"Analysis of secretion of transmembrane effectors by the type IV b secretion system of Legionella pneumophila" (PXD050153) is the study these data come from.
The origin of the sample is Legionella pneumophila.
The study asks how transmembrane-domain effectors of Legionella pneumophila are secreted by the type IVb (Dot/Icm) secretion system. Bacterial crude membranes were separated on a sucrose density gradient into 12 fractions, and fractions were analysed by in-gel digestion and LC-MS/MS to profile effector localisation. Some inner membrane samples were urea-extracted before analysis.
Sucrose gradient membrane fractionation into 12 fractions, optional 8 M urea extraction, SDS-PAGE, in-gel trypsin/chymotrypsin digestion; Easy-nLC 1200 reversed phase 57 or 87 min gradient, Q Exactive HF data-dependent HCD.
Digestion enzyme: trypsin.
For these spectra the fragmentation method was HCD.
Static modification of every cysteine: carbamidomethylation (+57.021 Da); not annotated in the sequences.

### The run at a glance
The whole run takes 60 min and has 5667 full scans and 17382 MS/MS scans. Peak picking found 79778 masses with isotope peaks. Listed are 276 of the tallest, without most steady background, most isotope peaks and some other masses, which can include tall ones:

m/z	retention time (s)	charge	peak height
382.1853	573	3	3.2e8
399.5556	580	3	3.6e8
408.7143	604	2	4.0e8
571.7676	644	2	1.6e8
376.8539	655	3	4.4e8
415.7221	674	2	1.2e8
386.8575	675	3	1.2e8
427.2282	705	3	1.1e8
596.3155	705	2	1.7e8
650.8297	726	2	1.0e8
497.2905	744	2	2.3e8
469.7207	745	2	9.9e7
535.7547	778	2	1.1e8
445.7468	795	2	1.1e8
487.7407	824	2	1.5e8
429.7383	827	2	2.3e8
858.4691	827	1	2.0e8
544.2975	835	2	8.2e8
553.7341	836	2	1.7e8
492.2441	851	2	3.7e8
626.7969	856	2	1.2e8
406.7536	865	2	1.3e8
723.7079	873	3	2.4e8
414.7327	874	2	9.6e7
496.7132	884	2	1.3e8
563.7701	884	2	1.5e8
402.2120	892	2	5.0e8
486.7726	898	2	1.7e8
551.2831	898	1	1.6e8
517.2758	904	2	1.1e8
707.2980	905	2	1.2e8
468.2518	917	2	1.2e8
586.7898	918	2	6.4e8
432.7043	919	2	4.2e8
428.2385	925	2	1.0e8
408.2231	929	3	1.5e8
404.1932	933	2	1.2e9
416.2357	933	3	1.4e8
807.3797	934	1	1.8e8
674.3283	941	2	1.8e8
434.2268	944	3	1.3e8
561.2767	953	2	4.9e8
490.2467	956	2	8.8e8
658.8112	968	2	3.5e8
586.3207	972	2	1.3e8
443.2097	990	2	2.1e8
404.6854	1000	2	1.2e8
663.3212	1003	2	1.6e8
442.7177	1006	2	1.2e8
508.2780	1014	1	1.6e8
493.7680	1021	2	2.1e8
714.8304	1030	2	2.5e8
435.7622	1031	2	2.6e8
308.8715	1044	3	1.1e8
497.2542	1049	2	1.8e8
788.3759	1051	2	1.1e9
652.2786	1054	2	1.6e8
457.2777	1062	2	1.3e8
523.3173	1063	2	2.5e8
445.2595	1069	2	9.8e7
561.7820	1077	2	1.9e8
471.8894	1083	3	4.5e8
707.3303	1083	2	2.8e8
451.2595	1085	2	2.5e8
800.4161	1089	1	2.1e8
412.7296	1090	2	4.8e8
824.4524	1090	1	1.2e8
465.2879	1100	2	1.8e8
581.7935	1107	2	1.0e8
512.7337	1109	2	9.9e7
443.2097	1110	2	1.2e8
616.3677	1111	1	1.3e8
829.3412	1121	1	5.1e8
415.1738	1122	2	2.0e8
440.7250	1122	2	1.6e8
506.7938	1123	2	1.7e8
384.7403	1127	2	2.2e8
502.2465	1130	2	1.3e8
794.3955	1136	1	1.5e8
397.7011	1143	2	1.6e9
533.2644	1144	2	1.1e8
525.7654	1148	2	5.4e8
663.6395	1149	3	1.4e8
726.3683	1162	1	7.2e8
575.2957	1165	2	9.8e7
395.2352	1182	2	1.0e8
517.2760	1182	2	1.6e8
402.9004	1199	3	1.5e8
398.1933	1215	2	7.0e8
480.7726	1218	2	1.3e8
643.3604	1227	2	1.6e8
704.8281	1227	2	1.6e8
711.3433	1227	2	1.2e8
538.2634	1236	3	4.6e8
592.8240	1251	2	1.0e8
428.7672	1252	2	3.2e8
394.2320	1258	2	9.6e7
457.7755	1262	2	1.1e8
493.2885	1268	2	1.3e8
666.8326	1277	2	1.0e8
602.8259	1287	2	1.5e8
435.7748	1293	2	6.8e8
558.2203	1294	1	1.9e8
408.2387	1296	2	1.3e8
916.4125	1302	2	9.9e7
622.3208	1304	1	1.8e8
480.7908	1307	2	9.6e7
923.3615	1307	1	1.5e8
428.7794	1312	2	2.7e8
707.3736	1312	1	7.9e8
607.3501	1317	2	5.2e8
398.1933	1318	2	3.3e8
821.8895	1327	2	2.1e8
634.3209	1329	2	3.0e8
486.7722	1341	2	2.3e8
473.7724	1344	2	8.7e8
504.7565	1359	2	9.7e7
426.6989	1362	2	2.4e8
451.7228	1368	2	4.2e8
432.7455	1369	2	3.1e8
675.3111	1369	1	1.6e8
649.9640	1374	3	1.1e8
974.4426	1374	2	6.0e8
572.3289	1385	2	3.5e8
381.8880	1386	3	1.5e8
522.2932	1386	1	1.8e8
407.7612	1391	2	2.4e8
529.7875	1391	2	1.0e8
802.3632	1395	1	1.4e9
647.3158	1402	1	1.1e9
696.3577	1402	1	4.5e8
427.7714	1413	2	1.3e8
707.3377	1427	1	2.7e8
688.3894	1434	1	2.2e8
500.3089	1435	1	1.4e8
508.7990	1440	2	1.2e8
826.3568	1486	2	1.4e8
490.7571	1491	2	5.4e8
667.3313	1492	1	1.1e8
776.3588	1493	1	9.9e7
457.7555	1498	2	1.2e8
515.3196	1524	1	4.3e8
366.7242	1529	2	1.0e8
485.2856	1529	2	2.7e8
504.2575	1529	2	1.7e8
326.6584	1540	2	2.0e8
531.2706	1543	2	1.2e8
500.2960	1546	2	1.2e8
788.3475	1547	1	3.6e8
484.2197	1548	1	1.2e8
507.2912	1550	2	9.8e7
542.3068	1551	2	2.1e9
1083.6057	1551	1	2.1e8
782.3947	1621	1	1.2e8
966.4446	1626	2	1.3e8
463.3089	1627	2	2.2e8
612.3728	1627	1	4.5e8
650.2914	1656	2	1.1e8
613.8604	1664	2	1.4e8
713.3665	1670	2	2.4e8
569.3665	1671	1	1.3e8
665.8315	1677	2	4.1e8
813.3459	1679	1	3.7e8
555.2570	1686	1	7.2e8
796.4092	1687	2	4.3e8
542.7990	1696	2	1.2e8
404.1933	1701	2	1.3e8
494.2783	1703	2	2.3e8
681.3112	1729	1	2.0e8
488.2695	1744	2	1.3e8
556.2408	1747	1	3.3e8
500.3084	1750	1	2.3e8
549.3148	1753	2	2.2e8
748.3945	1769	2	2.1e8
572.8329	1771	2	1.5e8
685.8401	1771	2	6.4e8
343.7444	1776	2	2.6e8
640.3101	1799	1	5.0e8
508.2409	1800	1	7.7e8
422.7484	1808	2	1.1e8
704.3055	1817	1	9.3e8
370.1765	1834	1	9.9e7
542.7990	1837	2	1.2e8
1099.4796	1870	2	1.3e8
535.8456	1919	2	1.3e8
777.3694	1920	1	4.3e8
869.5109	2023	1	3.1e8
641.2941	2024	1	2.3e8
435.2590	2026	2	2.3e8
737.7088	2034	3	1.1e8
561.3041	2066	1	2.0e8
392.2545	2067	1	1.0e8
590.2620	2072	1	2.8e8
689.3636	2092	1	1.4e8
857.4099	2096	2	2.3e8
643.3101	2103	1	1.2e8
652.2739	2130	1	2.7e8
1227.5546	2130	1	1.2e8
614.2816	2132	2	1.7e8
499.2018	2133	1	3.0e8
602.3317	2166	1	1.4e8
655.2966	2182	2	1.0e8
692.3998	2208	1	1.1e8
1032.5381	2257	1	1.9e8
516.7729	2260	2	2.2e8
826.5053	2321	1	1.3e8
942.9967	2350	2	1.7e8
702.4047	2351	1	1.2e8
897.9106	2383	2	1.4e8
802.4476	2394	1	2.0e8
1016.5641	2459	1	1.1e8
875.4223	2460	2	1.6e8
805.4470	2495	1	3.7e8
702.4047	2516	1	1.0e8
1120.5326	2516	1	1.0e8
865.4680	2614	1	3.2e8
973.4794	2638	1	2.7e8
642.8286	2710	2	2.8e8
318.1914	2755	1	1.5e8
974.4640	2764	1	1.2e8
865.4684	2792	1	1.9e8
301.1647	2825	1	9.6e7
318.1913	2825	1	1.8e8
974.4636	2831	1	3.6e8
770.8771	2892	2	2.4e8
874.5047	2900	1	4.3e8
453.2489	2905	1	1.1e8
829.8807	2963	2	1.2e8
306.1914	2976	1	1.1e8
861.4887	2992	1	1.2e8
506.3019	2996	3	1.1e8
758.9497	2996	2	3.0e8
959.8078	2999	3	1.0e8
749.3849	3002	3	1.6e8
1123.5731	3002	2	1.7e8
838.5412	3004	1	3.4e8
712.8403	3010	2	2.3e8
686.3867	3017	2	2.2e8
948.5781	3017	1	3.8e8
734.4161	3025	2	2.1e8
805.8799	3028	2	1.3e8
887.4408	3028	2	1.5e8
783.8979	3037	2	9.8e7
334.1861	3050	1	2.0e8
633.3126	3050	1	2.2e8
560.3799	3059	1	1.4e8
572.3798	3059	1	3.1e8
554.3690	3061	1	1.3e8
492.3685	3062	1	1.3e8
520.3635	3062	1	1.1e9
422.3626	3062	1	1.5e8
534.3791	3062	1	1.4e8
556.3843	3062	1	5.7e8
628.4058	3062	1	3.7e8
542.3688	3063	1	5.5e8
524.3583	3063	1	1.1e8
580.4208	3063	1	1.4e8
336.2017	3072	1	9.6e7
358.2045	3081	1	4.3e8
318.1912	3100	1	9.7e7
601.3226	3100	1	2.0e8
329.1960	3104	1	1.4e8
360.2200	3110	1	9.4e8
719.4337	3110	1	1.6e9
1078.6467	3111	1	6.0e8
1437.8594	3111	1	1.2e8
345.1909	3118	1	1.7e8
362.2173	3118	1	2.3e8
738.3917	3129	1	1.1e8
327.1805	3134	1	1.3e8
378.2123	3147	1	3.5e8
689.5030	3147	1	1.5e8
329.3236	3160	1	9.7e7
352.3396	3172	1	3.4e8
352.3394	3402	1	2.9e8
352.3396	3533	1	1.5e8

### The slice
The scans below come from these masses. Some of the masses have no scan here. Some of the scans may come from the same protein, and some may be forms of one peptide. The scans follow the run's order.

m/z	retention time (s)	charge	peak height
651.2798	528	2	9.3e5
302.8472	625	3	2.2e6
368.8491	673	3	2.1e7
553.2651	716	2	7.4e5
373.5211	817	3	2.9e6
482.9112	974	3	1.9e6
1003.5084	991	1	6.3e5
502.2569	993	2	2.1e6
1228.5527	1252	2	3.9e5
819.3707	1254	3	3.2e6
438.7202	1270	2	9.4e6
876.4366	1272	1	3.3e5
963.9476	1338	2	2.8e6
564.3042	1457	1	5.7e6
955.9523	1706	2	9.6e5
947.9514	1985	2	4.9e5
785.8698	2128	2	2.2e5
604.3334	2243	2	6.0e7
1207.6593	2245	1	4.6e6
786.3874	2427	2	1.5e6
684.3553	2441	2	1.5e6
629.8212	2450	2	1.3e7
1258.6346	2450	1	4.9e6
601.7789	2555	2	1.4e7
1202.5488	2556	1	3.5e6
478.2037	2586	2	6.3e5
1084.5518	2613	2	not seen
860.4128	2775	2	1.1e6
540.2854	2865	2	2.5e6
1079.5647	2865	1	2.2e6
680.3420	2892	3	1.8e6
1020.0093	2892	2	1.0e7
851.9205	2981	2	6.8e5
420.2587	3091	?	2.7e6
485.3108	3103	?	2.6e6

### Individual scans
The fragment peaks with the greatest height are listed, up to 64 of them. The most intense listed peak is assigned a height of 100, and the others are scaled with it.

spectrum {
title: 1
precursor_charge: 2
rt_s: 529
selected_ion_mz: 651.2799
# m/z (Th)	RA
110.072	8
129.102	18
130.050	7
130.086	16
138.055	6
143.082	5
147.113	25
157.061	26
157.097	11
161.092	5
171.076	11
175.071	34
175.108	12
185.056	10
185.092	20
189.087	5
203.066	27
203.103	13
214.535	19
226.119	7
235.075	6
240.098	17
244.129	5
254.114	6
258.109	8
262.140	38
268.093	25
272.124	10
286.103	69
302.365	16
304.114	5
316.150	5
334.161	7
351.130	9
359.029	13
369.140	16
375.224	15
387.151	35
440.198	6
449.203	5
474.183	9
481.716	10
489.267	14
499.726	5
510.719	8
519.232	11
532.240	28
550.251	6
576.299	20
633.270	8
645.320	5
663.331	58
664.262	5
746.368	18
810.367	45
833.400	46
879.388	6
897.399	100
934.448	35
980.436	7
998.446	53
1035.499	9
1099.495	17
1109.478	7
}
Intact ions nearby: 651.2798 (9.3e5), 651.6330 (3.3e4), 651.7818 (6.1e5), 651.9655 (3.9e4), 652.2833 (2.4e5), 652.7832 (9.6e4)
Labelled peaks: {"y1-H2O": 129.102, "y1-NH3": 130.086, "y1": 147.113, "internal ST-CO": 161.092, "internal ST-H2O": 171.076, "a2": 175.071, "internal TT-CO": 175.108, "b2-H2O": 185.056, "internal TT-H2O": 185.092, "internal ST": 189.087, "b2": 203.066, "internal TT": 203.103, "internal SM[Oxidation]": 235.075, "y2-H2O": 244.129, "y2": 262.140, "b3-H2O": 286.103, "b3": 304.114, "y3": 375.224, "b4-H2O": 387.151, "y8-H2O++": 440.198, "y8++": 449.203, "b5-H2O": 474.183, "y4": 489.267, "y9++": 499.726, "y10++": 550.251, "y5": 576.299, "y6-H2O": 645.320, "y6": 663.331, "y7-CH4SO": 746.368, "y7": 810.367, "y8-CH4SO": 833.400, "y8-H2O": 879.388, "y8": 897.399, "y9-CH4SO": 934.448, "y9-H2O": 980.436, "y9": 998.446, "y10-CH4SO": 1035.499, "y10": 1099.495}
Suggested sequence: DSTTSM[Oxidation]SSNLDK - very strong, 99%
Protein: DUF945 domain-containing protein (JBJ86_08235, A0AAN5T1A0)

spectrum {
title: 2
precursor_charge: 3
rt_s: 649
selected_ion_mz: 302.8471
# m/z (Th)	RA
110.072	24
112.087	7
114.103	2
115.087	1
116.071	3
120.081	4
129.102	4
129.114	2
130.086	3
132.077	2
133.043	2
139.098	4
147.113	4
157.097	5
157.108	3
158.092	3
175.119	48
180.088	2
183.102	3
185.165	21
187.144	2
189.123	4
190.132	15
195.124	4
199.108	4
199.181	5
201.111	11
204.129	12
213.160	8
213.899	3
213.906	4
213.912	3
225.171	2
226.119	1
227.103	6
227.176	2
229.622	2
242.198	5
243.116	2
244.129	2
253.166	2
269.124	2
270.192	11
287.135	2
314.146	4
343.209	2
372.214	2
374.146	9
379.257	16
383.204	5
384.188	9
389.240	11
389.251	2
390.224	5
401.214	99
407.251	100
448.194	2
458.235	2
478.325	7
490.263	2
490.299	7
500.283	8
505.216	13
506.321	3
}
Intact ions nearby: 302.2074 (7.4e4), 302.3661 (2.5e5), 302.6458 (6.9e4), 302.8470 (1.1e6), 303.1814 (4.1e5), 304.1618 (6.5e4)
Labelled peaks: {"H immonium": 110.072, "R-NH3 immonium": 112.087, "a1": 129.114, "y1-H2O": 157.108, "y1-NH3": 158.092, "y1": 175.119, "b3-H2O++": 195.124, "internal PE-CO": 199.108, "y3++": 201.111, "b3++": 204.129, "internal PE": 227.103, "a2": 242.198, "b2-NH3": 253.166, "b2": 270.192, "y2-NH3": 287.135, "a3": 379.257, "y3-H2O": 383.204, "y3-NH3": 384.188, "b3-H2O": 389.240, "b3-NH3": 390.224, "y3": 401.214, "b3": 407.251, "a4": 478.325, "y4": 500.283, "b4": 506.321}
Suggested sequence: RLHVPER - strong, 90%
Protein: DUF945 domain-containing protein (JBJ86_08235, A0AAN5T1A0)

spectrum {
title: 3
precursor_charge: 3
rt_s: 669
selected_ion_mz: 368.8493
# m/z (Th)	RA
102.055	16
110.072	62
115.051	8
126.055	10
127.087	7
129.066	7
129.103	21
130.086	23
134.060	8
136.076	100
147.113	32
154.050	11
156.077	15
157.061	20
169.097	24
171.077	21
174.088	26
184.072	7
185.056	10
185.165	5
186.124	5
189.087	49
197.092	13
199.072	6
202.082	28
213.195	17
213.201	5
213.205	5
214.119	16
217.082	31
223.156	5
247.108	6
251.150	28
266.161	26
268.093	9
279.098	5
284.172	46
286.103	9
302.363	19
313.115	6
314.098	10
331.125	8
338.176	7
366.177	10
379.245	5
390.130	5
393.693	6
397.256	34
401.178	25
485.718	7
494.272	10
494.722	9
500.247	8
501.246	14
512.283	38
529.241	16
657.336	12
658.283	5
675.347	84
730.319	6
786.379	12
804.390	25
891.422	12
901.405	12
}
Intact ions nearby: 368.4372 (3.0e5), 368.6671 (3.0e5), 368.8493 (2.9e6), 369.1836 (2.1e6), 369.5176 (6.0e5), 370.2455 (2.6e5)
Labelled peaks: {"E immonium": 102.055, "H immonium": 110.072, "y1-H2O": 129.103, "y1-NH3": 130.086, "Y immonium": 136.076, "y1": 147.113, "internal NS-CO": 174.088, "internal NS-H2O": 184.072, "a2": 186.124, "internal SE-CO": 189.087, "b2-NH3": 197.092, "internal SE-H2O": 199.072, "internal NS": 202.082, "b2": 214.119, "internal SE": 217.082, "internal LH-CO": 223.156, "internal LH": 251.150, "y2-H2O": 266.161, "internal YD": 279.098, "y2": 284.172, "internal NSE-H2O": 313.115, "internal NSE": 331.125, "y5++": 338.176, "internal DLH": 366.177, "y3-H2O": 379.245, "y6-H2O++": 393.693, "y3": 397.256, "y4-H2O": 494.272, "y8-NH3++": 494.722, "y4": 512.283, "internal YDLH": 529.241, "y5-H2O": 657.336, "y5": 675.347, "y6-H2O": 786.379, "y6": 804.390, "y7": 891.422}
Suggested sequence: VNSEYDLHK - very strong, 99%
Protein: DUF945 domain-containing protein (JBJ86_08235, A0AAN5T1A0)

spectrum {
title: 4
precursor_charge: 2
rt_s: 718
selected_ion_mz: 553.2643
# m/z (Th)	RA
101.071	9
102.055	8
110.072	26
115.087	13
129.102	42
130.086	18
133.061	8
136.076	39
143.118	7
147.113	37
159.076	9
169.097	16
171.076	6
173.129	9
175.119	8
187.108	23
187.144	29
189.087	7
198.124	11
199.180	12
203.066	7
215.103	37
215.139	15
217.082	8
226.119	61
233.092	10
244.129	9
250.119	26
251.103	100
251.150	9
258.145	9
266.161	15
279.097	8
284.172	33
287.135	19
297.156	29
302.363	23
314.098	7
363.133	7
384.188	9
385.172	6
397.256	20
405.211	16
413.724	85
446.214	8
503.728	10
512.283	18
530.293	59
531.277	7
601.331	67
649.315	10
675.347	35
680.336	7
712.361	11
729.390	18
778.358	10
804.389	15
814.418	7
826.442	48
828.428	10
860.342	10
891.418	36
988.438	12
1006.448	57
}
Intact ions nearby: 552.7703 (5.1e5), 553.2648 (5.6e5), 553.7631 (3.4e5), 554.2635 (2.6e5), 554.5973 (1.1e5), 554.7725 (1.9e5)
Compared with scan 3, the neutral mass is about 0.99 Da heavier. Recurring here: that scan's y1, y2, y3, y4, y5, y6 and y7. Shifted by that mass: scan 3's b2 to 215.103.
Labelled peaks: {"E immonium": 102.055, "H immonium": 110.072, "y1-H2O": 129.102, "y1-NH3": 130.086, "Y immonium": 136.076, "y1": 147.113, "a2": 187.108, "b2": 215.103, "y2-H2O": 266.161, "y2": 284.172, "y3": 397.256, "y7++": 446.214, "y8++": 503.728, "y4": 512.283, "y5": 675.347, "y6": 804.389, "y7": 891.418, "y8-H2O": 988.438, "y8": 1006.448}
Suggested sequence: VN[Deamidated]SEYDLHK - very strong, 99%
Protein: DUF945 domain-containing protein (JBJ86_08235, A0AAN5T1A0)

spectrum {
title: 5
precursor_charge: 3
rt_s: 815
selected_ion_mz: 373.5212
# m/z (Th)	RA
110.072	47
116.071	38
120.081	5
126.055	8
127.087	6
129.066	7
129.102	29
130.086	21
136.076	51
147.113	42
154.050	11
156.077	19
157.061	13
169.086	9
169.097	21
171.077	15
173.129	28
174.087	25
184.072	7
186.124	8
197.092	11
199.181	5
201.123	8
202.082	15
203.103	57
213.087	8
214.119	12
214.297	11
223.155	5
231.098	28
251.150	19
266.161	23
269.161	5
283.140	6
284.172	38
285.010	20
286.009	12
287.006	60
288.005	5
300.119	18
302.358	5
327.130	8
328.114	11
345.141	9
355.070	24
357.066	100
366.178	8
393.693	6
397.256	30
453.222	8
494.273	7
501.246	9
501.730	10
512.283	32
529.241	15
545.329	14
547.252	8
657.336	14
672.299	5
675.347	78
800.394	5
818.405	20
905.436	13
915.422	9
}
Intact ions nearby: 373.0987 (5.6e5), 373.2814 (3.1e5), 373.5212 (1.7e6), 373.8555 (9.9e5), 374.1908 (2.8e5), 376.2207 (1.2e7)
Compared with scan 3, the neutral mass is about 14.02 Da heavier. Recurring here: that scan's b2, y1, y2, y3, y4 and y5. Shifted by that mass: scan 3's y6 to 818.405, y7 to 905.436.
Labelled peaks: {"H immonium": 110.072, "y1-H2O": 129.102, "y1-NH3": 130.086, "Y immonium": 136.076, "y1": 147.113, "a2": 186.124, "b2-NH3": 197.092, "b2": 214.119, "y2-H2O": 266.161, "b3-H2O": 283.140, "y2": 284.172, "internal NSE[Methyl]-H2O": 327.130, "internal NSE[Methyl]": 345.141, "internal DLH": 366.178, "y3": 397.256, "y7++": 453.222, "y4-H2O": 494.273, "y8-NH3++": 501.730, "y4": 512.283, "internal YDLH": 529.241, "y5-H2O": 657.336, "y5": 675.347, "y6-H2O": 800.394, "y6": 818.405, "y7": 905.436}
Suggested sequence: VNSE[Methyl]YDLHK - strong, 90%
Protein: DUF945 domain-containing protein (JBJ86_08235, A0AAN5T1A0)

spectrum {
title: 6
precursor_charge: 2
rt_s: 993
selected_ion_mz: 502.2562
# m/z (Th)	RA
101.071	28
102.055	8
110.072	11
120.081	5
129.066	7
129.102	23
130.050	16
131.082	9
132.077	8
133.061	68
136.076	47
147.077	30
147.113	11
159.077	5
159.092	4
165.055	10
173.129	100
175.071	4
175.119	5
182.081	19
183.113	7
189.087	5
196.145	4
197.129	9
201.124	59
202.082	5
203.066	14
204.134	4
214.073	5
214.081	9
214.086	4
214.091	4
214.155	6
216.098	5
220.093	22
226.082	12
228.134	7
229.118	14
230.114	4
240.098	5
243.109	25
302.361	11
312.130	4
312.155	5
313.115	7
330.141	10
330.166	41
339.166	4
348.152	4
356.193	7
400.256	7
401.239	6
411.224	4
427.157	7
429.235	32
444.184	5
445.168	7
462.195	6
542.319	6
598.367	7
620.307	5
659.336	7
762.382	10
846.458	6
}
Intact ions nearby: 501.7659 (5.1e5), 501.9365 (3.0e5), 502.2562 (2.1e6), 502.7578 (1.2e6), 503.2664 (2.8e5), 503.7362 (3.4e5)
Labelled peaks: {"Q immonium": 101.071, "E immonium": 102.055, "y1": 133.061, "a2": 173.129, "b2-H2O": 183.113, "b2": 201.124, "y2-H2O": 202.082, "y2-NH3": 203.066, "internal QS": 216.098, "y2": 220.093, "internal IN": 228.134, "internal VE": 229.118, "internal NQ": 243.109, "b3-H2O": 312.155, "y3-H2O": 330.141, "b3": 330.166, "y3": 348.152, "internal INQ": 356.193, "a4": 401.239, "b4-H2O": 411.224, "b4": 429.235, "y4-H2O": 444.184, "y4-NH3": 445.168, "y4": 462.195, "b5": 542.319}
Suggested sequence: TVEVINQSN - very strong, 99%
Protein: DUF945 domain-containing protein (JBJ86_08235, A0AAN5T1A0)

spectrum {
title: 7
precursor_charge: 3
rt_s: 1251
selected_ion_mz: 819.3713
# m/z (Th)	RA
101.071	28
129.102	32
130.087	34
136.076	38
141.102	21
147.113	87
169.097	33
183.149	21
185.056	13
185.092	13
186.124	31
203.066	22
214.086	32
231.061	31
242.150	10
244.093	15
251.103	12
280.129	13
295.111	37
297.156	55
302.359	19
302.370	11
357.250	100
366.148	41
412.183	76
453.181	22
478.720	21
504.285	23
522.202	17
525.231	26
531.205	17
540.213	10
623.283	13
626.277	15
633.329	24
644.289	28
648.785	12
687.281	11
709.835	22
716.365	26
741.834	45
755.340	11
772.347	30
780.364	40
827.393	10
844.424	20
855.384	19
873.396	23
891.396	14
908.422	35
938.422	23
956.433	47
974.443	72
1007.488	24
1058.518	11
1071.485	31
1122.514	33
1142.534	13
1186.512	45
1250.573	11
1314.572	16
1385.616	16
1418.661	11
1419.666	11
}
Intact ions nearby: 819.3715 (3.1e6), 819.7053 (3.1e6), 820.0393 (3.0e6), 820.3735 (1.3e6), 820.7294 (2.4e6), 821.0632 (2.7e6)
Labelled peaks: {"Q immonium": 101.071, "y1-H2O": 129.102, "y1-NH3": 130.087, "Y immonium": 136.076, "internal PA-CO": 141.102, "y1": 147.113, "internal PA": 169.097, "internal GK": 186.124, "a2": 203.066, "b2": 231.061, "internal LQ": 242.150, "internal QD": 244.093, "internal PAQ": 297.156, "y3": 357.250, "internal PAQD": 412.183, "b9-H2O++": 478.720, "y4": 504.285, "b5": 531.205, "b6-H2O": 626.277, "y5": 633.329, "b6": 644.289, "y10-H2O++": 648.785, "y12-CH4SO++": 709.835, "y6-CH4SO": 716.365, "y12++": 741.834, "b7": 772.347, "y6": 780.364, "y7-CH4SO": 844.424, "b8-H2O": 855.384, "b8": 873.396, "y7-NH3": 891.396, "y7": 908.422, "b9-H2O": 956.433, "b9": 974.443, "y8-CH4SO": 1007.488, "y9-CH4SO": 1122.514, "b11": 1142.534, "y9": 1186.512, "y10-CH4SO": 1250.573, "y10": 1314.572, "b13": 1385.616, "y12-CH4SO": 1418.661, "y12-CH4SO isotope": 1419.666}
Suggested sequence: DDDGKLQTTPAQDYQM[Oxidation]EM[Oxidation]PIK - very strong, 99%
Protein: DUF945 domain-containing protein (JBJ86_08235, A0AAN5T1A0)

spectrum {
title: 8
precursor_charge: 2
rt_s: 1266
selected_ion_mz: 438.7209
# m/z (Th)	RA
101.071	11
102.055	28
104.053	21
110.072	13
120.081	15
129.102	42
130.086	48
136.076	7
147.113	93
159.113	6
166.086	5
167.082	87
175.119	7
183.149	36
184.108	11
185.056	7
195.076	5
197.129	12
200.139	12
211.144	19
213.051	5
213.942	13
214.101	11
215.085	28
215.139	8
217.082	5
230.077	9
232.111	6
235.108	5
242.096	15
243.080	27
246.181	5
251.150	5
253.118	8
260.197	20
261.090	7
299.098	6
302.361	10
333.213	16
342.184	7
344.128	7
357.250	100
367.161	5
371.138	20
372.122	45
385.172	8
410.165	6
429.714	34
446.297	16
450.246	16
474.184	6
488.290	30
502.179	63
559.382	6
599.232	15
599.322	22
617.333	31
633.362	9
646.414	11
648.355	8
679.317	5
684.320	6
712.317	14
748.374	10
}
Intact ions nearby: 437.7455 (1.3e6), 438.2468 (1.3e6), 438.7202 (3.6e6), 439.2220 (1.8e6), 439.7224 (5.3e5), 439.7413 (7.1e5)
Labelled peaks: {"a1": 101.071, "E immonium": 102.055, "M immonium": 104.053, "y1-H2O": 129.102, "y1-NH3": 130.086, "y1": 147.113, "internal PI-CO": 183.149, "internal PI": 211.144, "a2": 232.111, "b2-H2O": 242.096, "b2-NH3": 243.080, "y2": 260.197, "internal ME": 261.090, "internal MPI": 342.184, "y3": 357.250, "b3-H2O": 371.138, "b3-NH3": 372.122, "precursor-H2O++": 429.714, "y4": 488.290, "b4-H2O": 502.179, "b5-H2O": 599.232, "y5-H2O": 599.322, "y5": 617.333, "b6-H2O": 712.317, "y6": 748.374}
Suggested sequence: QMEMPIK - very strong, 99%
Protein: DUF945 domain-containing protein (JBJ86_08235, A0AAN5T1A0)

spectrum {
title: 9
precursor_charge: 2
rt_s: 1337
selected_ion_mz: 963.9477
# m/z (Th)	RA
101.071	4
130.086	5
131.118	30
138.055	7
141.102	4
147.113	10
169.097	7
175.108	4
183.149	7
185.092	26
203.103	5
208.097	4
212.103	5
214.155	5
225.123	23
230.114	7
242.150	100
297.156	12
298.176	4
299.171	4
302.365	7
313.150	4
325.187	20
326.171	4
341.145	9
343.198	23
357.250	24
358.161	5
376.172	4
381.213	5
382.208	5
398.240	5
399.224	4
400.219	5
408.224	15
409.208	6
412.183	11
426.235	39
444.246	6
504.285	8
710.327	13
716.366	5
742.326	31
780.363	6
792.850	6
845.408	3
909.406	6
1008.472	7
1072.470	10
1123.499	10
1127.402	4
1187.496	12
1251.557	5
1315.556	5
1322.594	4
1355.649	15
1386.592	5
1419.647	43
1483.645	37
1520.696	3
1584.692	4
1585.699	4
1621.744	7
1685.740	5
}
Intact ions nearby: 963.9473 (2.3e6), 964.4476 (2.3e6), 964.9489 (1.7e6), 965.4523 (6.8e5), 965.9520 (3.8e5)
Labelled peaks: {"Q immonium": 101.071, "y1-NH3": 130.086, "internal PA-CO": 141.102, "y1": 147.113, "internal PA": 169.097, "internal TT-CO": 175.108, "internal TT-H2O": 185.092, "internal TT": 203.103, "internal QT-H2O": 212.103, "a2": 214.155, "b2-NH3": 225.123, "internal QT": 230.114, "b2": 242.150, "internal PAQ": 297.156, "b3-H2O": 325.187, "b3-NH3": 326.171, "b3": 343.198, "y3": 357.250, "internal PAQD": 412.183, "b4-H2O": 426.235, "b4": 444.246, "y4": 504.285, "y12-CH4SO++": 710.327, "y6-CH4SO": 716.366, "y12++": 742.326, "y6": 780.363, "y13++": 792.850, "y7-CH4SO": 845.408, "y7": 909.406, "y8-CH4SO": 1008.472, "y8": 1072.470, "y9-CH4SO": 1123.499, "y9": 1187.496, "y10-CH4SO": 1251.557, "y10": 1315.556, "y11-CH4SO": 1322.594, "y11": 1386.592, "y12-CH4SO": 1419.647, "y12": 1483.645, "y13-CH4SO": 1520.696, "y13": 1584.692, "y13 isotope": 1585.699, "y14-CH4SO": 1621.744, "y14": 1685.740}
Suggested sequence: LQTTPAQDYEM[Oxidation]EM[Oxidation]PIK - very strong, 99%
Protein: DUF945 domain-containing protein (JBJ86_08235, A0AAN5T1A0) (or a close relative)

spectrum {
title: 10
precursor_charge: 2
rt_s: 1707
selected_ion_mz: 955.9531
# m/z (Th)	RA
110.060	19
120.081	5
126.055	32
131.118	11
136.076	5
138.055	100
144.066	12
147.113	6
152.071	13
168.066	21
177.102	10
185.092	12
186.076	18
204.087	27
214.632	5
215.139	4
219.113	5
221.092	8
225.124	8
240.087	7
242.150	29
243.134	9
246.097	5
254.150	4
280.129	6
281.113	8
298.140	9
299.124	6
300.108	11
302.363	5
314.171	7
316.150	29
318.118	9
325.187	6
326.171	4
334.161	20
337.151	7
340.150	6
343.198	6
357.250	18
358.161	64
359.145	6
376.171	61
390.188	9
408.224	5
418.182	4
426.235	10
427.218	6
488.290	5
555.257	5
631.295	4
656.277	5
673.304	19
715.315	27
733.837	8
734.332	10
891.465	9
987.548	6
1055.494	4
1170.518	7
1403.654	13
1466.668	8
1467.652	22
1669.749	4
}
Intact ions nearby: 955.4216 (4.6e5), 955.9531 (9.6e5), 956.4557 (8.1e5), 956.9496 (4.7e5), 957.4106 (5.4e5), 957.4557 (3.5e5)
Compared with scan 9, the neutral mass is about 15.99 Da lighter. The peaks in common include scan 9's b2, b3, y1 and y3. Shifted by that mass, divided by the ion's charge: that scan's y4 to 488.290, y12 to 1467.652, y12++ to 734.332, y14 to 1669.749.
Labelled peaks: {"Y immonium": 136.076, "y1": 147.113, "b2-NH3": 225.124, "b2": 242.150, "b3-H2O": 325.187, "b3-NH3": 326.171, "b3": 343.198, "y3": 357.250, "b4-H2O": 426.235, "b4-NH3": 427.218, "y4": 488.290, "y12++": 734.332, "y12-CH4SO": 1403.654, "y12": 1467.652, "y14": 1669.749}
Suggested sequence: LQTTPAQDYEM[Oxidation]EMPIK - moderate, 75% or LQTTPAQDYQM[Oxidation]EMPIK picked at isotope +1 - very weak, 10%
Protein: DUF945 domain-containing protein (JBJ86_08235, A0AAN5T1A0) (or a close relative), if the peptide is right

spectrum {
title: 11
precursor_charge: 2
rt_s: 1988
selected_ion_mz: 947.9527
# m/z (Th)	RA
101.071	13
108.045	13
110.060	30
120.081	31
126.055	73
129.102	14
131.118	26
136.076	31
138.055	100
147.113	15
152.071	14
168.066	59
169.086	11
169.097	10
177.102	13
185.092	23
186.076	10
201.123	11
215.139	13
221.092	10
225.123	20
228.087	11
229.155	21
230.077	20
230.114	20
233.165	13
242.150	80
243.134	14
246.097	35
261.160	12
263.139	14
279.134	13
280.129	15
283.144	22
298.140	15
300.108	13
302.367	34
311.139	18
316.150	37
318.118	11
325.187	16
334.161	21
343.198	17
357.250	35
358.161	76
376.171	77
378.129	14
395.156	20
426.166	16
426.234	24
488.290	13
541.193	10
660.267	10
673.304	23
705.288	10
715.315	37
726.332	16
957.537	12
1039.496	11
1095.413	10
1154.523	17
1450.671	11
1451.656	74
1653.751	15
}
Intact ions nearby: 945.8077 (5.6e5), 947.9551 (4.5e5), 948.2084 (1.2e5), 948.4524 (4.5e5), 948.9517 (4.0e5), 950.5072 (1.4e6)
Against scan 9, this peptide measures about 31.99 Da lighter. Recurring here: scan 9's b2, b3, y1 and y3. Shifted by that mass, divided by the ion's charge: scan 9's y12 to 1451.656, y12++ to 726.332, y14 to 1653.751.
Labelled peaks: {"Q immonium": 101.071, "y1-H2O": 129.102, "Y immonium": 136.076, "y1": 147.113, "b2-NH3": 225.123, "b2": 242.150, "b3-H2O": 325.187, "b3": 343.198, "y3": 357.250, "b4-H2O": 426.234, "y4": 488.290, "y12++": 726.332, "y12": 1451.656, "y14": 1653.751}
Suggested sequence: LQTTPAQDYEMEMPIK - strong, 90%
Protein: DUF945 domain-containing protein (JBJ86_08235, A0AAN5T1A0) (or a close relative)

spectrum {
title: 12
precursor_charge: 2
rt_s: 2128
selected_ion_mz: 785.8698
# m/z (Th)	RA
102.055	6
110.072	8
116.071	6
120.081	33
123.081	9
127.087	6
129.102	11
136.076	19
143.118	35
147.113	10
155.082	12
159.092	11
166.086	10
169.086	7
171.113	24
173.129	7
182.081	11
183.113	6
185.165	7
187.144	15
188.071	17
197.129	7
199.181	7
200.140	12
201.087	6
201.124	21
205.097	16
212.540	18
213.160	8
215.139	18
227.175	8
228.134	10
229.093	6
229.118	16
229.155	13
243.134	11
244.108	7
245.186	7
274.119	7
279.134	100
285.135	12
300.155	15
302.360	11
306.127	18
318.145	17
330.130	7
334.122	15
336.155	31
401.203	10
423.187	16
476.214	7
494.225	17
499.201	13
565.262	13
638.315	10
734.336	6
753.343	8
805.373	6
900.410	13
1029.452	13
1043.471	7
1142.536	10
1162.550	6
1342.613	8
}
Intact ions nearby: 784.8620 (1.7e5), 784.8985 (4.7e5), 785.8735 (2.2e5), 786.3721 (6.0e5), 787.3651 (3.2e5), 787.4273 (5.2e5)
Labelled peaks: {"E immonium": 102.055, "F immonium": 120.081, "y1-H2O": 129.102, "y1": 147.113, "a2": 201.124, "b2": 229.118, "y6": 638.315, "y7": 753.343, "y8": 900.410, "y9": 1029.452, "b10-H2O": 1043.471, "y10": 1142.536, "y12": 1342.613}
Suggested sequence: VEGE[Methyl]IEFDGAEFSK - very weak, 35% or VE[Methyl]GEIEFDGAEFSK - very weak, 25%
Protein: DUF945 domain-containing protein (JBJ86_08235, A0AAN5T1A0), if the peptide is right

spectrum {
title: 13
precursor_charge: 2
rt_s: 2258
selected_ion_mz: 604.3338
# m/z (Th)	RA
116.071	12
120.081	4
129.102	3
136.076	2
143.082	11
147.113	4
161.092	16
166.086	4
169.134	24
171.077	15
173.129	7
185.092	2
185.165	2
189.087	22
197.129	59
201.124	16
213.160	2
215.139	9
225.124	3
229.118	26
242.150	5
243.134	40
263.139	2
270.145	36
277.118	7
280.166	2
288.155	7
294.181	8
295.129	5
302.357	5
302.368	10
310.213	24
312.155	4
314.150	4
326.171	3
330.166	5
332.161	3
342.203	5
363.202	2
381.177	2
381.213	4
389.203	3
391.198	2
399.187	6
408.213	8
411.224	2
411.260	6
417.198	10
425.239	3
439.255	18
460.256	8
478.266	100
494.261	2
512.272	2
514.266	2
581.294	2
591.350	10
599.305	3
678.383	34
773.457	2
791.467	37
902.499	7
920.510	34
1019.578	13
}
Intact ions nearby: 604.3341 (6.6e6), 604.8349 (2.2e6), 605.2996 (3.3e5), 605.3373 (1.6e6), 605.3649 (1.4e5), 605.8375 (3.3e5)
Labelled peaks: {"F immonium": 120.081, "y1-H2O": 129.102, "y1": 147.113, "a2": 161.092, "b2-H2O": 171.077, "internal TV-CO": 173.129, "internal PS": 185.092, "b2": 189.087, "internal TV": 201.124, "internal EL-CO": 215.139, "internal EL-H2O": 225.124, "internal VE": 229.118, "internal EL": 243.134, "b3-H2O": 270.145, "b3": 288.155, "y2": 294.181, "internal TVE-H2O": 312.155, "internal PSF-H2O": 314.150, "internal TVE": 330.166, "internal PSF": 332.161, "internal VEL": 342.203, "y3-H2O": 363.202, "y3": 381.213, "a4": 389.203, "b4-H2O": 399.187, "internal LSIP": 411.260, "b4": 417.198, "y4-H2O": 460.256, "y4": 478.266, "b5-H2O": 512.272, "y5": 591.350, "b6-H2O": 599.305, "y6": 678.383, "y7-H2O": 773.457, "y7": 791.467, "y8-H2O": 902.499, "y8": 920.510, "y9": 1019.578}
Suggested sequence: STVELSIPSFK - very strong, 99%
Protein: DUF945 domain-containing protein (JBJ86_08235, A0AAN5T1A0)

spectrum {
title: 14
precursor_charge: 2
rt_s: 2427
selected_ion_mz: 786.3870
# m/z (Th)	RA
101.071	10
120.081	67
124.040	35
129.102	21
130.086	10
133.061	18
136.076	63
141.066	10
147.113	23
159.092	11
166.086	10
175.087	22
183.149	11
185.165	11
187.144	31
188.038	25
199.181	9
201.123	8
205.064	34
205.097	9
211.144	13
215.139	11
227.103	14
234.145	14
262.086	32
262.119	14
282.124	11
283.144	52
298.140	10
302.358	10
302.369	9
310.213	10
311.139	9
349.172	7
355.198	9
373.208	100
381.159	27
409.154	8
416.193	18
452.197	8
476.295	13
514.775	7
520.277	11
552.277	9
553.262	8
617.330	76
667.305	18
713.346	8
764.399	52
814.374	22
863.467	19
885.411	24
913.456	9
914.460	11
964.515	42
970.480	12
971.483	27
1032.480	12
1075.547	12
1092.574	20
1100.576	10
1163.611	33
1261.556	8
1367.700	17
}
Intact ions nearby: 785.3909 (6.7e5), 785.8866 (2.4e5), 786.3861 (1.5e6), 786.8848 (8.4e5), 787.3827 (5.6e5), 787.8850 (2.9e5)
Labelled peaks: {"Q immonium": 101.071, "F immonium": 120.081, "y1-H2O": 129.102, "y1-NH3": 130.086, "b2-CH4SO": 141.066, "y1": 147.113, "internal TV": 201.123, "b2": 205.064, "internal GF": 205.097, "internal PE": 227.103, "b3": 262.086, "y3-H2O": 355.198, "y3": 373.208, "a4": 381.159, "b4": 409.154, "b5-CH4SO": 416.193, "y4": 520.277, "y5": 617.330, "y6": 764.399, "y7": 863.467, "y8": 964.515, "y9-NH3": 1075.547, "y9": 1092.574, "y10": 1163.611, "y12": 1367.700}
Suggested sequence: GM[Oxidation]GFAQTVFPFPEK - very strong, 99%
Protein: DUF945 domain-containing protein (JBJ86_08235, A0AAN5T1A0)

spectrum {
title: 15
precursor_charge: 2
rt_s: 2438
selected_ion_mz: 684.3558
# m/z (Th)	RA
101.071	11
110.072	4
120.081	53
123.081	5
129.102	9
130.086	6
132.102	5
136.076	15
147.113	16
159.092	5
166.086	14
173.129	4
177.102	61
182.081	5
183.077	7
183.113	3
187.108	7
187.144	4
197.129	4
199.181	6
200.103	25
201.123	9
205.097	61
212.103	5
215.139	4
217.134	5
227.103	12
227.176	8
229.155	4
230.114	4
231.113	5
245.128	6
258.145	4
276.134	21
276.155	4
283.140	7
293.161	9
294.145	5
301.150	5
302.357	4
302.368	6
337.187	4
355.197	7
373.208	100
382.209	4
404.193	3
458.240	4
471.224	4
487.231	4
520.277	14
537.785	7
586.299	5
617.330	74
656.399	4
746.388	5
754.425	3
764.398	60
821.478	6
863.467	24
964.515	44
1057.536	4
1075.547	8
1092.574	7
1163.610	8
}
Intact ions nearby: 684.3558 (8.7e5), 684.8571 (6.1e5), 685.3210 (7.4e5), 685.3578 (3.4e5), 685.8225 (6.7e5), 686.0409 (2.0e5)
Relative to scan 14, the neutral mass is about 204.06 Da lighter. Recurring here: that scan's y3, y4, y5, y6, y7, y8, y9 and y10. Shifted by that mass: scan 14's b4 to 205.097 (b2 here).
Labelled peaks: {"Q immonium": 101.071, "F immonium": 120.081, "y1-H2O": 129.102, "y1-NH3": 130.086, "y1": 147.113, "internal TV-CO": 173.129, "a2": 177.102, "internal TV-H2O": 183.113, "internal AQ": 200.103, "internal TV": 201.123, "b2": 205.097, "internal QT-H2O": 212.103, "internal FP-CO": 217.134, "internal PE": 227.103, "internal QT": 230.114, "internal FP": 245.128, "y2-H2O": 258.145, "b3": 276.134, "y2": 276.155, "internal AQT-H2O": 283.140, "internal AQT": 301.150, "y3-H2O": 355.197, "y3": 373.208, "b4": 404.193, "internal PFPE": 471.224, "b5-H2O": 487.231, "y4": 520.277, "y9-H2O++": 537.785, "b6-H2O": 586.299, "y5": 617.330, "y6-H2O": 746.388, "y6": 764.398, "y7": 863.467, "y8": 964.515, "y9-NH3": 1075.547, "y9": 1092.574, "y10": 1163.610}
Suggested sequence: GFAQTVFPFPEK - very strong, 99%
Protein: DUF945 domain-containing protein (JBJ86_08235, A0AAN5T1A0)

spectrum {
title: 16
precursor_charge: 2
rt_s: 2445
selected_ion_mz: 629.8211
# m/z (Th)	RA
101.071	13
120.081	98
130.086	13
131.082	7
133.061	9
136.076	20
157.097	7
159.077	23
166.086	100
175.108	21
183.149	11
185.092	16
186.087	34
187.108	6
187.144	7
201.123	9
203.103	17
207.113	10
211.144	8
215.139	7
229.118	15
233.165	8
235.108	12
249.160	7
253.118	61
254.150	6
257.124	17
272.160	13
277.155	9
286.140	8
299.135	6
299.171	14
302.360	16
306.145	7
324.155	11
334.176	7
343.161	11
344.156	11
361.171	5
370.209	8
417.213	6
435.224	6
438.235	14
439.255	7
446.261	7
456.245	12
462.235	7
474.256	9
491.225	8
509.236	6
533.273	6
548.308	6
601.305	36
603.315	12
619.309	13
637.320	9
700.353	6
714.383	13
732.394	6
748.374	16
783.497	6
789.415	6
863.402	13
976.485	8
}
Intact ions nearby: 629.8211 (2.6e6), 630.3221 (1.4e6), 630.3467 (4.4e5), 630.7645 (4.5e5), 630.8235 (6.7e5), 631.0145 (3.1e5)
Labelled peaks: {"Q immonium": 101.071, "F immonium": 120.081, "internal TG-CO": 131.082, "Y immonium": 136.076, "internal TG": 159.077, "y1": 166.086, "a2": 175.108, "b2-H2O": 185.092, "internal GQ": 186.087, "b2": 203.103, "y2-H2O": 235.108, "internal LY-CO": 249.160, "y2": 253.118, "internal TGL-H2O": 254.150, "internal GQA": 257.124, "internal TGL": 272.160, "internal LY": 277.155, "b3-H2O": 286.140, "internal LGQ": 299.171, "y3-H2O": 306.145, "y3": 324.155, "internal GLY": 334.176, "b4-H2O": 343.161, "internal GQAS": 344.156, "b4": 361.171, "internal LGQA": 370.209, "internal TGLY": 435.224, "a5": 446.261, "b5-H2O": 456.245, "internal YLGQ": 462.235, "b5": 474.256, "y5-H2O": 491.225, "y5": 509.236, "b6-H2O": 619.309, "b6": 637.320, "b7-H2O": 732.394, "b8-H2O": 789.415}
Suggested sequence: TTTGLYLGQASF - very strong, 99%
Protein: DUF945 domain-containing protein (JBJ86_08235, A0AAN5T1A0)

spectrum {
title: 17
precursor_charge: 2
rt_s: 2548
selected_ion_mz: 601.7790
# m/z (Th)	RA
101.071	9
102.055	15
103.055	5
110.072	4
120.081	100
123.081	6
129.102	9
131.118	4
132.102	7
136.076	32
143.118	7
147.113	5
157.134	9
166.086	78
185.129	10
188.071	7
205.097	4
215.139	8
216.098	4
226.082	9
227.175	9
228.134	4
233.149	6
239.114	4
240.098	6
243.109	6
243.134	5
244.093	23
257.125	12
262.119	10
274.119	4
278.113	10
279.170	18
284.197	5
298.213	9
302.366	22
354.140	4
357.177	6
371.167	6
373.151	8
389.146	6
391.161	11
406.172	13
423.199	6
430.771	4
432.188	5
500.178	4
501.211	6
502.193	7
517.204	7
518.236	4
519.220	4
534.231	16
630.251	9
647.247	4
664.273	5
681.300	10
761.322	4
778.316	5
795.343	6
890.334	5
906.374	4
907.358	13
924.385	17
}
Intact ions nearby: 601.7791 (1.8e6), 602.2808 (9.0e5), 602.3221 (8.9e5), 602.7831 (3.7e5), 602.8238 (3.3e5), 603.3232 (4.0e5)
Labelled peaks: {"Q immonium": 101.071, "E immonium": 102.055, "F immonium": 120.081, "Y immonium": 136.076, "y1": 166.086, "internal EL-CO": 215.139, "internal NE-CO": 216.098, "internal NE-H2O": 226.082, "internal NQ": 243.109, "internal EL": 243.134, "internal NE": 244.093, "internal QQ": 257.125, "internal FN": 262.119, "b2": 278.113, "y2": 279.170, "internal NEL": 357.177, "internal NQQ": 371.167, "internal FNE-H2O": 373.151, "b3-NH3": 389.146, "internal FNE": 391.161, "b3": 406.172, "b4-NH3": 517.204, "internal NQQF": 518.236, "internal QFNE": 519.220, "b4": 534.231, "b5-NH3": 664.273, "b5": 681.300, "b6-NH3": 778.316, "b6": 795.343, "b7-H2O": 906.374, "b7-NH3": 907.358, "b7": 924.385}
Suggested sequence: YNQQFNELF - very strong, 99%
Protein: DUF945 domain-containing protein (JBJ86_08235, A0AAN5T1A0)

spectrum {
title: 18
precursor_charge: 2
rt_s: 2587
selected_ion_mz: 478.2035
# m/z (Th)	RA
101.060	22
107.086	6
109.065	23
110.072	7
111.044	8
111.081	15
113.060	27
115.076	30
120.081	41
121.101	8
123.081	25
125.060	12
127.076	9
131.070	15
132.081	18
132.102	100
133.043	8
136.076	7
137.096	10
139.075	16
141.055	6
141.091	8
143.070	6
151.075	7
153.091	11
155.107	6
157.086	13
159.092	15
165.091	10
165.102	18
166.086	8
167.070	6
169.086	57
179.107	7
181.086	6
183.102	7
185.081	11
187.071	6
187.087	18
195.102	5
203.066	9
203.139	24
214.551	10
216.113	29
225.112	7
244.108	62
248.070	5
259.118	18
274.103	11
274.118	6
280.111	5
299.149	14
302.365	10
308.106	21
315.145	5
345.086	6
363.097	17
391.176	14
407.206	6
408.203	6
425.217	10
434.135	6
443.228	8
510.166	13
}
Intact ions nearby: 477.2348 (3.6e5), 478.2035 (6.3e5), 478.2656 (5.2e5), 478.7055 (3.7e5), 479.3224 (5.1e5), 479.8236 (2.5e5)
Labelled peaks: {"F immonium": 120.081, "y1": 132.102, "C(cam) immonium": 133.043, "W immonium": 159.092, "y2": 203.139, "a2": 216.113, "b2": 244.108, "internal SDA": 274.103, "internal CSD-H2O": 345.086, "internal CSD": 363.097, "b3": 391.176, "internal CSDA": 434.135, "internal FCSD": 510.166}
Suggested sequence: GWFCSDAL - strong, 85%
Protein: DUF945 domain-containing protein (JBJ86_08235, A0AAN5T1A0)

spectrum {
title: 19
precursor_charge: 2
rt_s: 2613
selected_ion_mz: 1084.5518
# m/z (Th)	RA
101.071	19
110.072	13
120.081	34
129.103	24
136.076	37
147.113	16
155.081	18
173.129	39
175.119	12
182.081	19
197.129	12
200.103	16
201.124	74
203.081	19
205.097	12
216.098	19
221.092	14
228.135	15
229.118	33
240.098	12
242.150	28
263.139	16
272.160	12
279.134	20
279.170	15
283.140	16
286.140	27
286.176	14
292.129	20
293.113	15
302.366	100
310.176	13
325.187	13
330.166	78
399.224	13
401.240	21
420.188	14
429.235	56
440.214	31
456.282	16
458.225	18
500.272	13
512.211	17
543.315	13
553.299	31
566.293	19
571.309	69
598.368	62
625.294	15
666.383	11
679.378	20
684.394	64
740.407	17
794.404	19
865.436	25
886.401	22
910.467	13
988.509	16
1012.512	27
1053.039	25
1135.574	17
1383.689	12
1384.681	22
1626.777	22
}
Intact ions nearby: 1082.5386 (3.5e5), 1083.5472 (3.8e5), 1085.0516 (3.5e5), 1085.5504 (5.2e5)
Labelled peaks: {"Q immonium": 101.071, "F immonium": 120.081, "y1-H2O": 129.103, "Y immonium": 136.076, "y1": 147.113, "a2": 173.129, "b2": 201.124, "y2": 310.176, "b3": 330.166, "a4": 401.240, "internal QQY": 420.188, "b4": 429.235, "y4": 566.293, "y5": 679.378, "y6": 794.404, "y7": 865.436, "y8": 1012.512, "y12": 1383.689, "y14": 1626.777}
Suggested sequence: TVEVINQ[Deamidated]SNGLFADIQQYK - weak, 40% or TVEVINQSN[Deamidated]GLFADIQQYK - very weak, 30% or TVEVIN[Deamidated]QSNGLFADIQQYK - very weak, 25%
Protein: DUF945 domain-containing protein (JBJ86_08235, A0AAN5T1A0)

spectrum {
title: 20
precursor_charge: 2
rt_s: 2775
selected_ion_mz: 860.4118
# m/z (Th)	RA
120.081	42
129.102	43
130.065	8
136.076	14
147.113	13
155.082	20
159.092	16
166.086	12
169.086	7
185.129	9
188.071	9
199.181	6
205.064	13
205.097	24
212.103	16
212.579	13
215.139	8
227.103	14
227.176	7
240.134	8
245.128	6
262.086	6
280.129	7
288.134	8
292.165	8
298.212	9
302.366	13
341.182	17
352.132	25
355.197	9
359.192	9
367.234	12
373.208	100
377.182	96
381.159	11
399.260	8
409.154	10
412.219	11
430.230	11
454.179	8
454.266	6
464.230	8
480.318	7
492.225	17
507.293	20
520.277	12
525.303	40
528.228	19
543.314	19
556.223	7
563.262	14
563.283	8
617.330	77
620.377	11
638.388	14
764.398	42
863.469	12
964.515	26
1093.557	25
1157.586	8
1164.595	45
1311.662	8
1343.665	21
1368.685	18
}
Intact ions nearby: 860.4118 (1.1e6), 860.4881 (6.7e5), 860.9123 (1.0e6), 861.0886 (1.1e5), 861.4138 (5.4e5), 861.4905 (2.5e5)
Relative to scan 14, the neutral mass is about 148.05 Da heavier. Shared peaks include scan 14's y1, y3, y4, y5, y6, y7 and y8. Moved by the same mass: that scan's y10 to 1311.662 (y11 here).
Labelled peaks: {"F immonium": 120.081, "y1-H2O": 129.102, "y1": 147.113, "internal GM[Oxidation]": 205.064, "b2": 205.097, "internal PE": 227.103, "internal FP": 245.128, "internal GM[Oxidation]G": 262.086, "b3-CH4SO": 288.134, "b3": 352.132, "y3-H2O": 355.197, "y3": 373.208, "a4": 381.159, "b4": 409.154, "b5-CH4SO": 492.225, "y4": 520.277, "a5": 528.228, "b5": 556.223, "b6-CH4SO": 563.262, "y5": 617.330, "y6": 764.398, "y7": 863.469, "y8": 964.515, "y9": 1093.557, "y10": 1164.595, "y11": 1311.662, "y12": 1368.685}
Suggested sequence: FGM[Oxidation]GFAQ[Deamidated]TVFPFPEK - very strong, 99%
Protein: DUF945 domain-containing protein (JBJ86_08235, A0AAN5T1A0)

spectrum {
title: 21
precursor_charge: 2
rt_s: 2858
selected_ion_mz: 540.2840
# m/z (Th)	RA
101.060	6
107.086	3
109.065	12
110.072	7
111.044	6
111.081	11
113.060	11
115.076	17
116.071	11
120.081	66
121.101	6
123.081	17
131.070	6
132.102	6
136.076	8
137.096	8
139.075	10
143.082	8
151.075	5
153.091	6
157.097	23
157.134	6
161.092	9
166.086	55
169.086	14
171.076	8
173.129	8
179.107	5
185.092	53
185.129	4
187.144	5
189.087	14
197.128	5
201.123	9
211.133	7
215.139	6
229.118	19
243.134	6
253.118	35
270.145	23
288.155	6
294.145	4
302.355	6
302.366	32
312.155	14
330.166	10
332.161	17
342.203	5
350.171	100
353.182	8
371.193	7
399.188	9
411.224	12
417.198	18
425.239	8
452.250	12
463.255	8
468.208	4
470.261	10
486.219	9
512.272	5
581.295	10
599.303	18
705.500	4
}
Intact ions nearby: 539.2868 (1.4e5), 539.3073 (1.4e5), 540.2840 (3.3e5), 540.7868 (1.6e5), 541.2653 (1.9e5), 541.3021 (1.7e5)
Against scan 13, this peptide measures about 128.10 Da lighter. Recurring here: scan 13's b2, b3 and b4. Moved by the same mass: scan 13's y2 to 166.086 (y1 here), y3 to 253.118 (y2 here), y4 to 350.171 (y3 here), y5 to 463.255 (y4 here).
Labelled peaks: {"F immonium": 120.081, "internal PS-CO": 157.097, "a2": 161.092, "y1": 166.086, "b2-H2O": 171.076, "internal TV-CO": 173.129, "internal PS": 185.092, "b2": 189.087, "internal TV": 201.123, "internal EL-CO": 215.139, "internal VE": 229.118, "internal EL": 243.134, "y2": 253.118, "b3-H2O": 270.145, "b3": 288.155, "internal TVE-H2O": 312.155, "internal TVE": 330.166, "y3-H2O": 332.161, "internal VEL": 342.203, "y3": 350.171, "b4-H2O": 399.188, "b4": 417.198, "y4": 463.255, "b5-H2O": 512.272, "b6-H2O": 599.303}
Suggested sequence: STVELSIPSF - very strong, 99%
Protein: DUF945 domain-containing protein (JBJ86_08235, A0AAN5T1A0)

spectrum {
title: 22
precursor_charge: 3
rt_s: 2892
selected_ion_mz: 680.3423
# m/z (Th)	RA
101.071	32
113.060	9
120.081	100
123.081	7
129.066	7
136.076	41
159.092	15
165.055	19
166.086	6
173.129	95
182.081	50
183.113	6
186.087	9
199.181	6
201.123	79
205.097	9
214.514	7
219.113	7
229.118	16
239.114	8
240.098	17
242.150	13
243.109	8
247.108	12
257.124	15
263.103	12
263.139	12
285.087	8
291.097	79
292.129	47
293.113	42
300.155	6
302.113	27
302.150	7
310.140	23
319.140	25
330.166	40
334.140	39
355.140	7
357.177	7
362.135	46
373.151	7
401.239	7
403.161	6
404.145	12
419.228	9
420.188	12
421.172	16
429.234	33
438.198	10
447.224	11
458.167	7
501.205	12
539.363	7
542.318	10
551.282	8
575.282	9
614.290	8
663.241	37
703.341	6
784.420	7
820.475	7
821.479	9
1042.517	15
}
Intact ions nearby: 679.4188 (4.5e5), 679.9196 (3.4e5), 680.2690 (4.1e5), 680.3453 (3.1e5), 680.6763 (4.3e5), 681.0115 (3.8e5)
Relative to scan 6, this peptide measures about 1035.51 Da heavier. Recurring here: scan 6's b2, b3, b4 and b5.
Labelled peaks: {"Q immonium": 101.071, "F immonium": 120.081, "Y immonium": 136.076, "a2": 173.129, "y1": 182.081, "b2-H2O": 183.113, "b2": 201.123, "internal FA": 219.113, "internal VE": 229.118, "internal IQ": 242.150, "internal NQ": 243.109, "internal QQ": 257.124, "y2-H2O": 292.129, "y2-NH3": 293.113, "internal ADI": 300.155, "y2": 310.140, "b3": 330.166, "internal FAD": 334.140, "internal DIQ": 357.177, "a4": 401.239, "y3-H2O": 420.188, "y3-NH3": 421.172, "b4": 429.234, "y3": 438.198, "internal LFAD": 447.224, "b5": 542.318, "y4": 551.282, "b7": 784.420, "b10": 1042.517}
Suggested sequence: TVEVINQSNGLFADIQQY - very strong, 99%
Protein: DUF945 domain-containing protein (JBJ86_08235, A0AAN5T1A0)

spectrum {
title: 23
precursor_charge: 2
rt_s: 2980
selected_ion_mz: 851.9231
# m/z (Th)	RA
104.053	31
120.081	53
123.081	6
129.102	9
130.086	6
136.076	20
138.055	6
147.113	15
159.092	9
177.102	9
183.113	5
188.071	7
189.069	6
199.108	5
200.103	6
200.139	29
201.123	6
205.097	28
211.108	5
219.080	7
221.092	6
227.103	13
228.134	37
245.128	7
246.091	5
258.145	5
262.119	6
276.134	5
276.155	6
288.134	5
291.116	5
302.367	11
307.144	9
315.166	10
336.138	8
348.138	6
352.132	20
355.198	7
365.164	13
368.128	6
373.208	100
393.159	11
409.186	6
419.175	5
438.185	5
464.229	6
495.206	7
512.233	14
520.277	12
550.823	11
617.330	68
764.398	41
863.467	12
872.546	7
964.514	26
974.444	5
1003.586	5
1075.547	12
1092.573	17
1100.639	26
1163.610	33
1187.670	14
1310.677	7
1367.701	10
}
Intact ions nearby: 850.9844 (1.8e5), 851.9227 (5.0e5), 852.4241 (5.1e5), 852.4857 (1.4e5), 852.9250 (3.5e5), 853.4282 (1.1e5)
Relative to scan 15, this peptide measures about 335.13 Da heavier. Shared peaks include scan 15's y3, y4, y5, y6, y7, y8, y9 and y10.
Labelled peaks: {"M immonium": 104.053, "F immonium": 120.081, "y1-H2O": 129.102, "y1-NH3": 130.086, "y1": 147.113, "a2": 177.102, "internal TV-H2O": 183.113, "internal GM": 189.069, "internal PE-CO": 199.108, "internal AQ": 200.103, "internal TV": 201.123, "b2": 205.097, "internal PE": 227.103, "internal FP": 245.128, "internal GMG": 246.091, "y2-H2O": 258.145, "internal GFA": 276.134, "y2": 276.155, "b3": 336.138, "y3-H2O": 355.198, "a4": 365.164, "y3": 373.208, "b4": 393.159, "y4": 520.277, "y5": 617.330, "y6": 764.398, "y7": 863.467, "y8": 964.514, "y9-NH3": 1075.547, "y9": 1092.573, "y10": 1163.610, "y11": 1310.677, "y12": 1367.701}
Suggested sequence: FGMGFAQTVFPFPEK - very strong, 99%
Protein: DUF945 domain-containing protein (JBJ86_08235, A0AAN5T1A0)

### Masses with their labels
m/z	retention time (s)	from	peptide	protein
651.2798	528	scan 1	DSTTSM[Oxidation]SSNLDK	DUF945 domain-containing protein (A0AAN5T1A0)
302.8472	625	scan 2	RLHVPER	DUF945 domain-containing protein (A0AAN5T1A0)
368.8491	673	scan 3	VNSEYDLHK	DUF945 domain-containing protein (A0AAN5T1A0)
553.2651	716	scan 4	VN[Deamidated]SEYDLHK	DUF945 domain-containing protein (A0AAN5T1A0)
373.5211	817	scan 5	VNSE[Methyl]YDLHK	DUF945 domain-containing protein (A0AAN5T1A0)
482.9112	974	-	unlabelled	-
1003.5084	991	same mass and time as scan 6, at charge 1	TVEVINQSN	DUF945 domain-containing protein (A0AAN5T1A0)
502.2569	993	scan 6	TVEVINQSN	DUF945 domain-containing protein (A0AAN5T1A0)
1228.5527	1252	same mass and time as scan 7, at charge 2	DDDGKLQTTPAQDYQM[Oxidation]EM[Oxidation]PIK	DUF945 domain-containing protein (A0AAN5T1A0)
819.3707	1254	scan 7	DDDGKLQTTPAQDYQM[Oxidation]EM[Oxidation]PIK	DUF945 domain-containing protein (A0AAN5T1A0)
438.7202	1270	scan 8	QMEMPIK	DUF945 domain-containing protein (A0AAN5T1A0)
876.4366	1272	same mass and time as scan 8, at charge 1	QMEMPIK	DUF945 domain-containing protein (A0AAN5T1A0)
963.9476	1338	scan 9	LQTTPAQDYEM[Oxidation]EM[Oxidation]PIK	DUF945 domain-containing protein (A0AAN5T1A0) (or a close relative)
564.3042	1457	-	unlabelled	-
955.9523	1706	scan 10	LQTTPAQDYEM[Oxidation]EMPIK (uncertain)	DUF945 domain-containing protein (A0AAN5T1A0) (or a close relative), if the peptide is right
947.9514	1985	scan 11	LQTTPAQDYEMEMPIK	DUF945 domain-containing protein (A0AAN5T1A0) (or a close relative)
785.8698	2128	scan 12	VEGE[Methyl]IEFDGAEFSK (only a guess)	DUF945 domain-containing protein (A0AAN5T1A0), if the peptide is right
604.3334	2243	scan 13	STVELSIPSFK	DUF945 domain-containing protein (A0AAN5T1A0)
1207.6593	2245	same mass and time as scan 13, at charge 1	STVELSIPSFK	DUF945 domain-containing protein (A0AAN5T1A0)
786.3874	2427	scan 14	GM[Oxidation]GFAQTVFPFPEK	DUF945 domain-containing protein (A0AAN5T1A0)
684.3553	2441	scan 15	GFAQTVFPFPEK	DUF945 domain-containing protein (A0AAN5T1A0)
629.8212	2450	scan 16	TTTGLYLGQASF	DUF945 domain-containing protein (A0AAN5T1A0)
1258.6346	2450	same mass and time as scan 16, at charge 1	TTTGLYLGQASF	DUF945 domain-containing protein (A0AAN5T1A0)
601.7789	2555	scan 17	YNQQFNELF	DUF945 domain-containing protein (A0AAN5T1A0)
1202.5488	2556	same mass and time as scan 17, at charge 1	YNQQFNELF	DUF945 domain-containing protein (A0AAN5T1A0)
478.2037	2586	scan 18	GWFCSDAL	DUF945 domain-containing protein (A0AAN5T1A0)
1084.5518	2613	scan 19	TVEVINQ[Deamidated]SNGLFADIQQYK (site uncertain)	DUF945 domain-containing protein (A0AAN5T1A0)
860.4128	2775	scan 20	FGM[Oxidation]GFAQ[Deamidated]TVFPFPEK	DUF945 domain-containing protein (A0AAN5T1A0)
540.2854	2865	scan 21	STVELSIPSF	DUF945 domain-containing protein (A0AAN5T1A0)
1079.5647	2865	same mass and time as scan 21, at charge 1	STVELSIPSF	DUF945 domain-containing protein (A0AAN5T1A0)
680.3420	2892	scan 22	TVEVINQSNGLFADIQQY	DUF945 domain-containing protein (A0AAN5T1A0)
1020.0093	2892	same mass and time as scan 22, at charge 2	TVEVINQSNGLFADIQQY	DUF945 domain-containing protein (A0AAN5T1A0)
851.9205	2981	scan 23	FGMGFAQTVFPFPEK	DUF945 domain-containing protein (A0AAN5T1A0)
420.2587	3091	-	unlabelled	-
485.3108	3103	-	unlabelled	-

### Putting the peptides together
- Scans 1, 2, 3, 4, 5, 6, 7, 8, 9, 11, 13, 14, 15, 16, 17, 18, 19, 20, 21, 22 and 23: 17 peptides of DUF945 domain-containing protein (JBJ86_08235, A0AAN5T1A0). These scans cover residues 42-60, 62-69, 73-79, 83-103, 118-141, 162-172, 188-199 and 223-243 of its 494 residues. 1 of the peptides could also come from a close relative. Scans 10 and 12 may belong here too.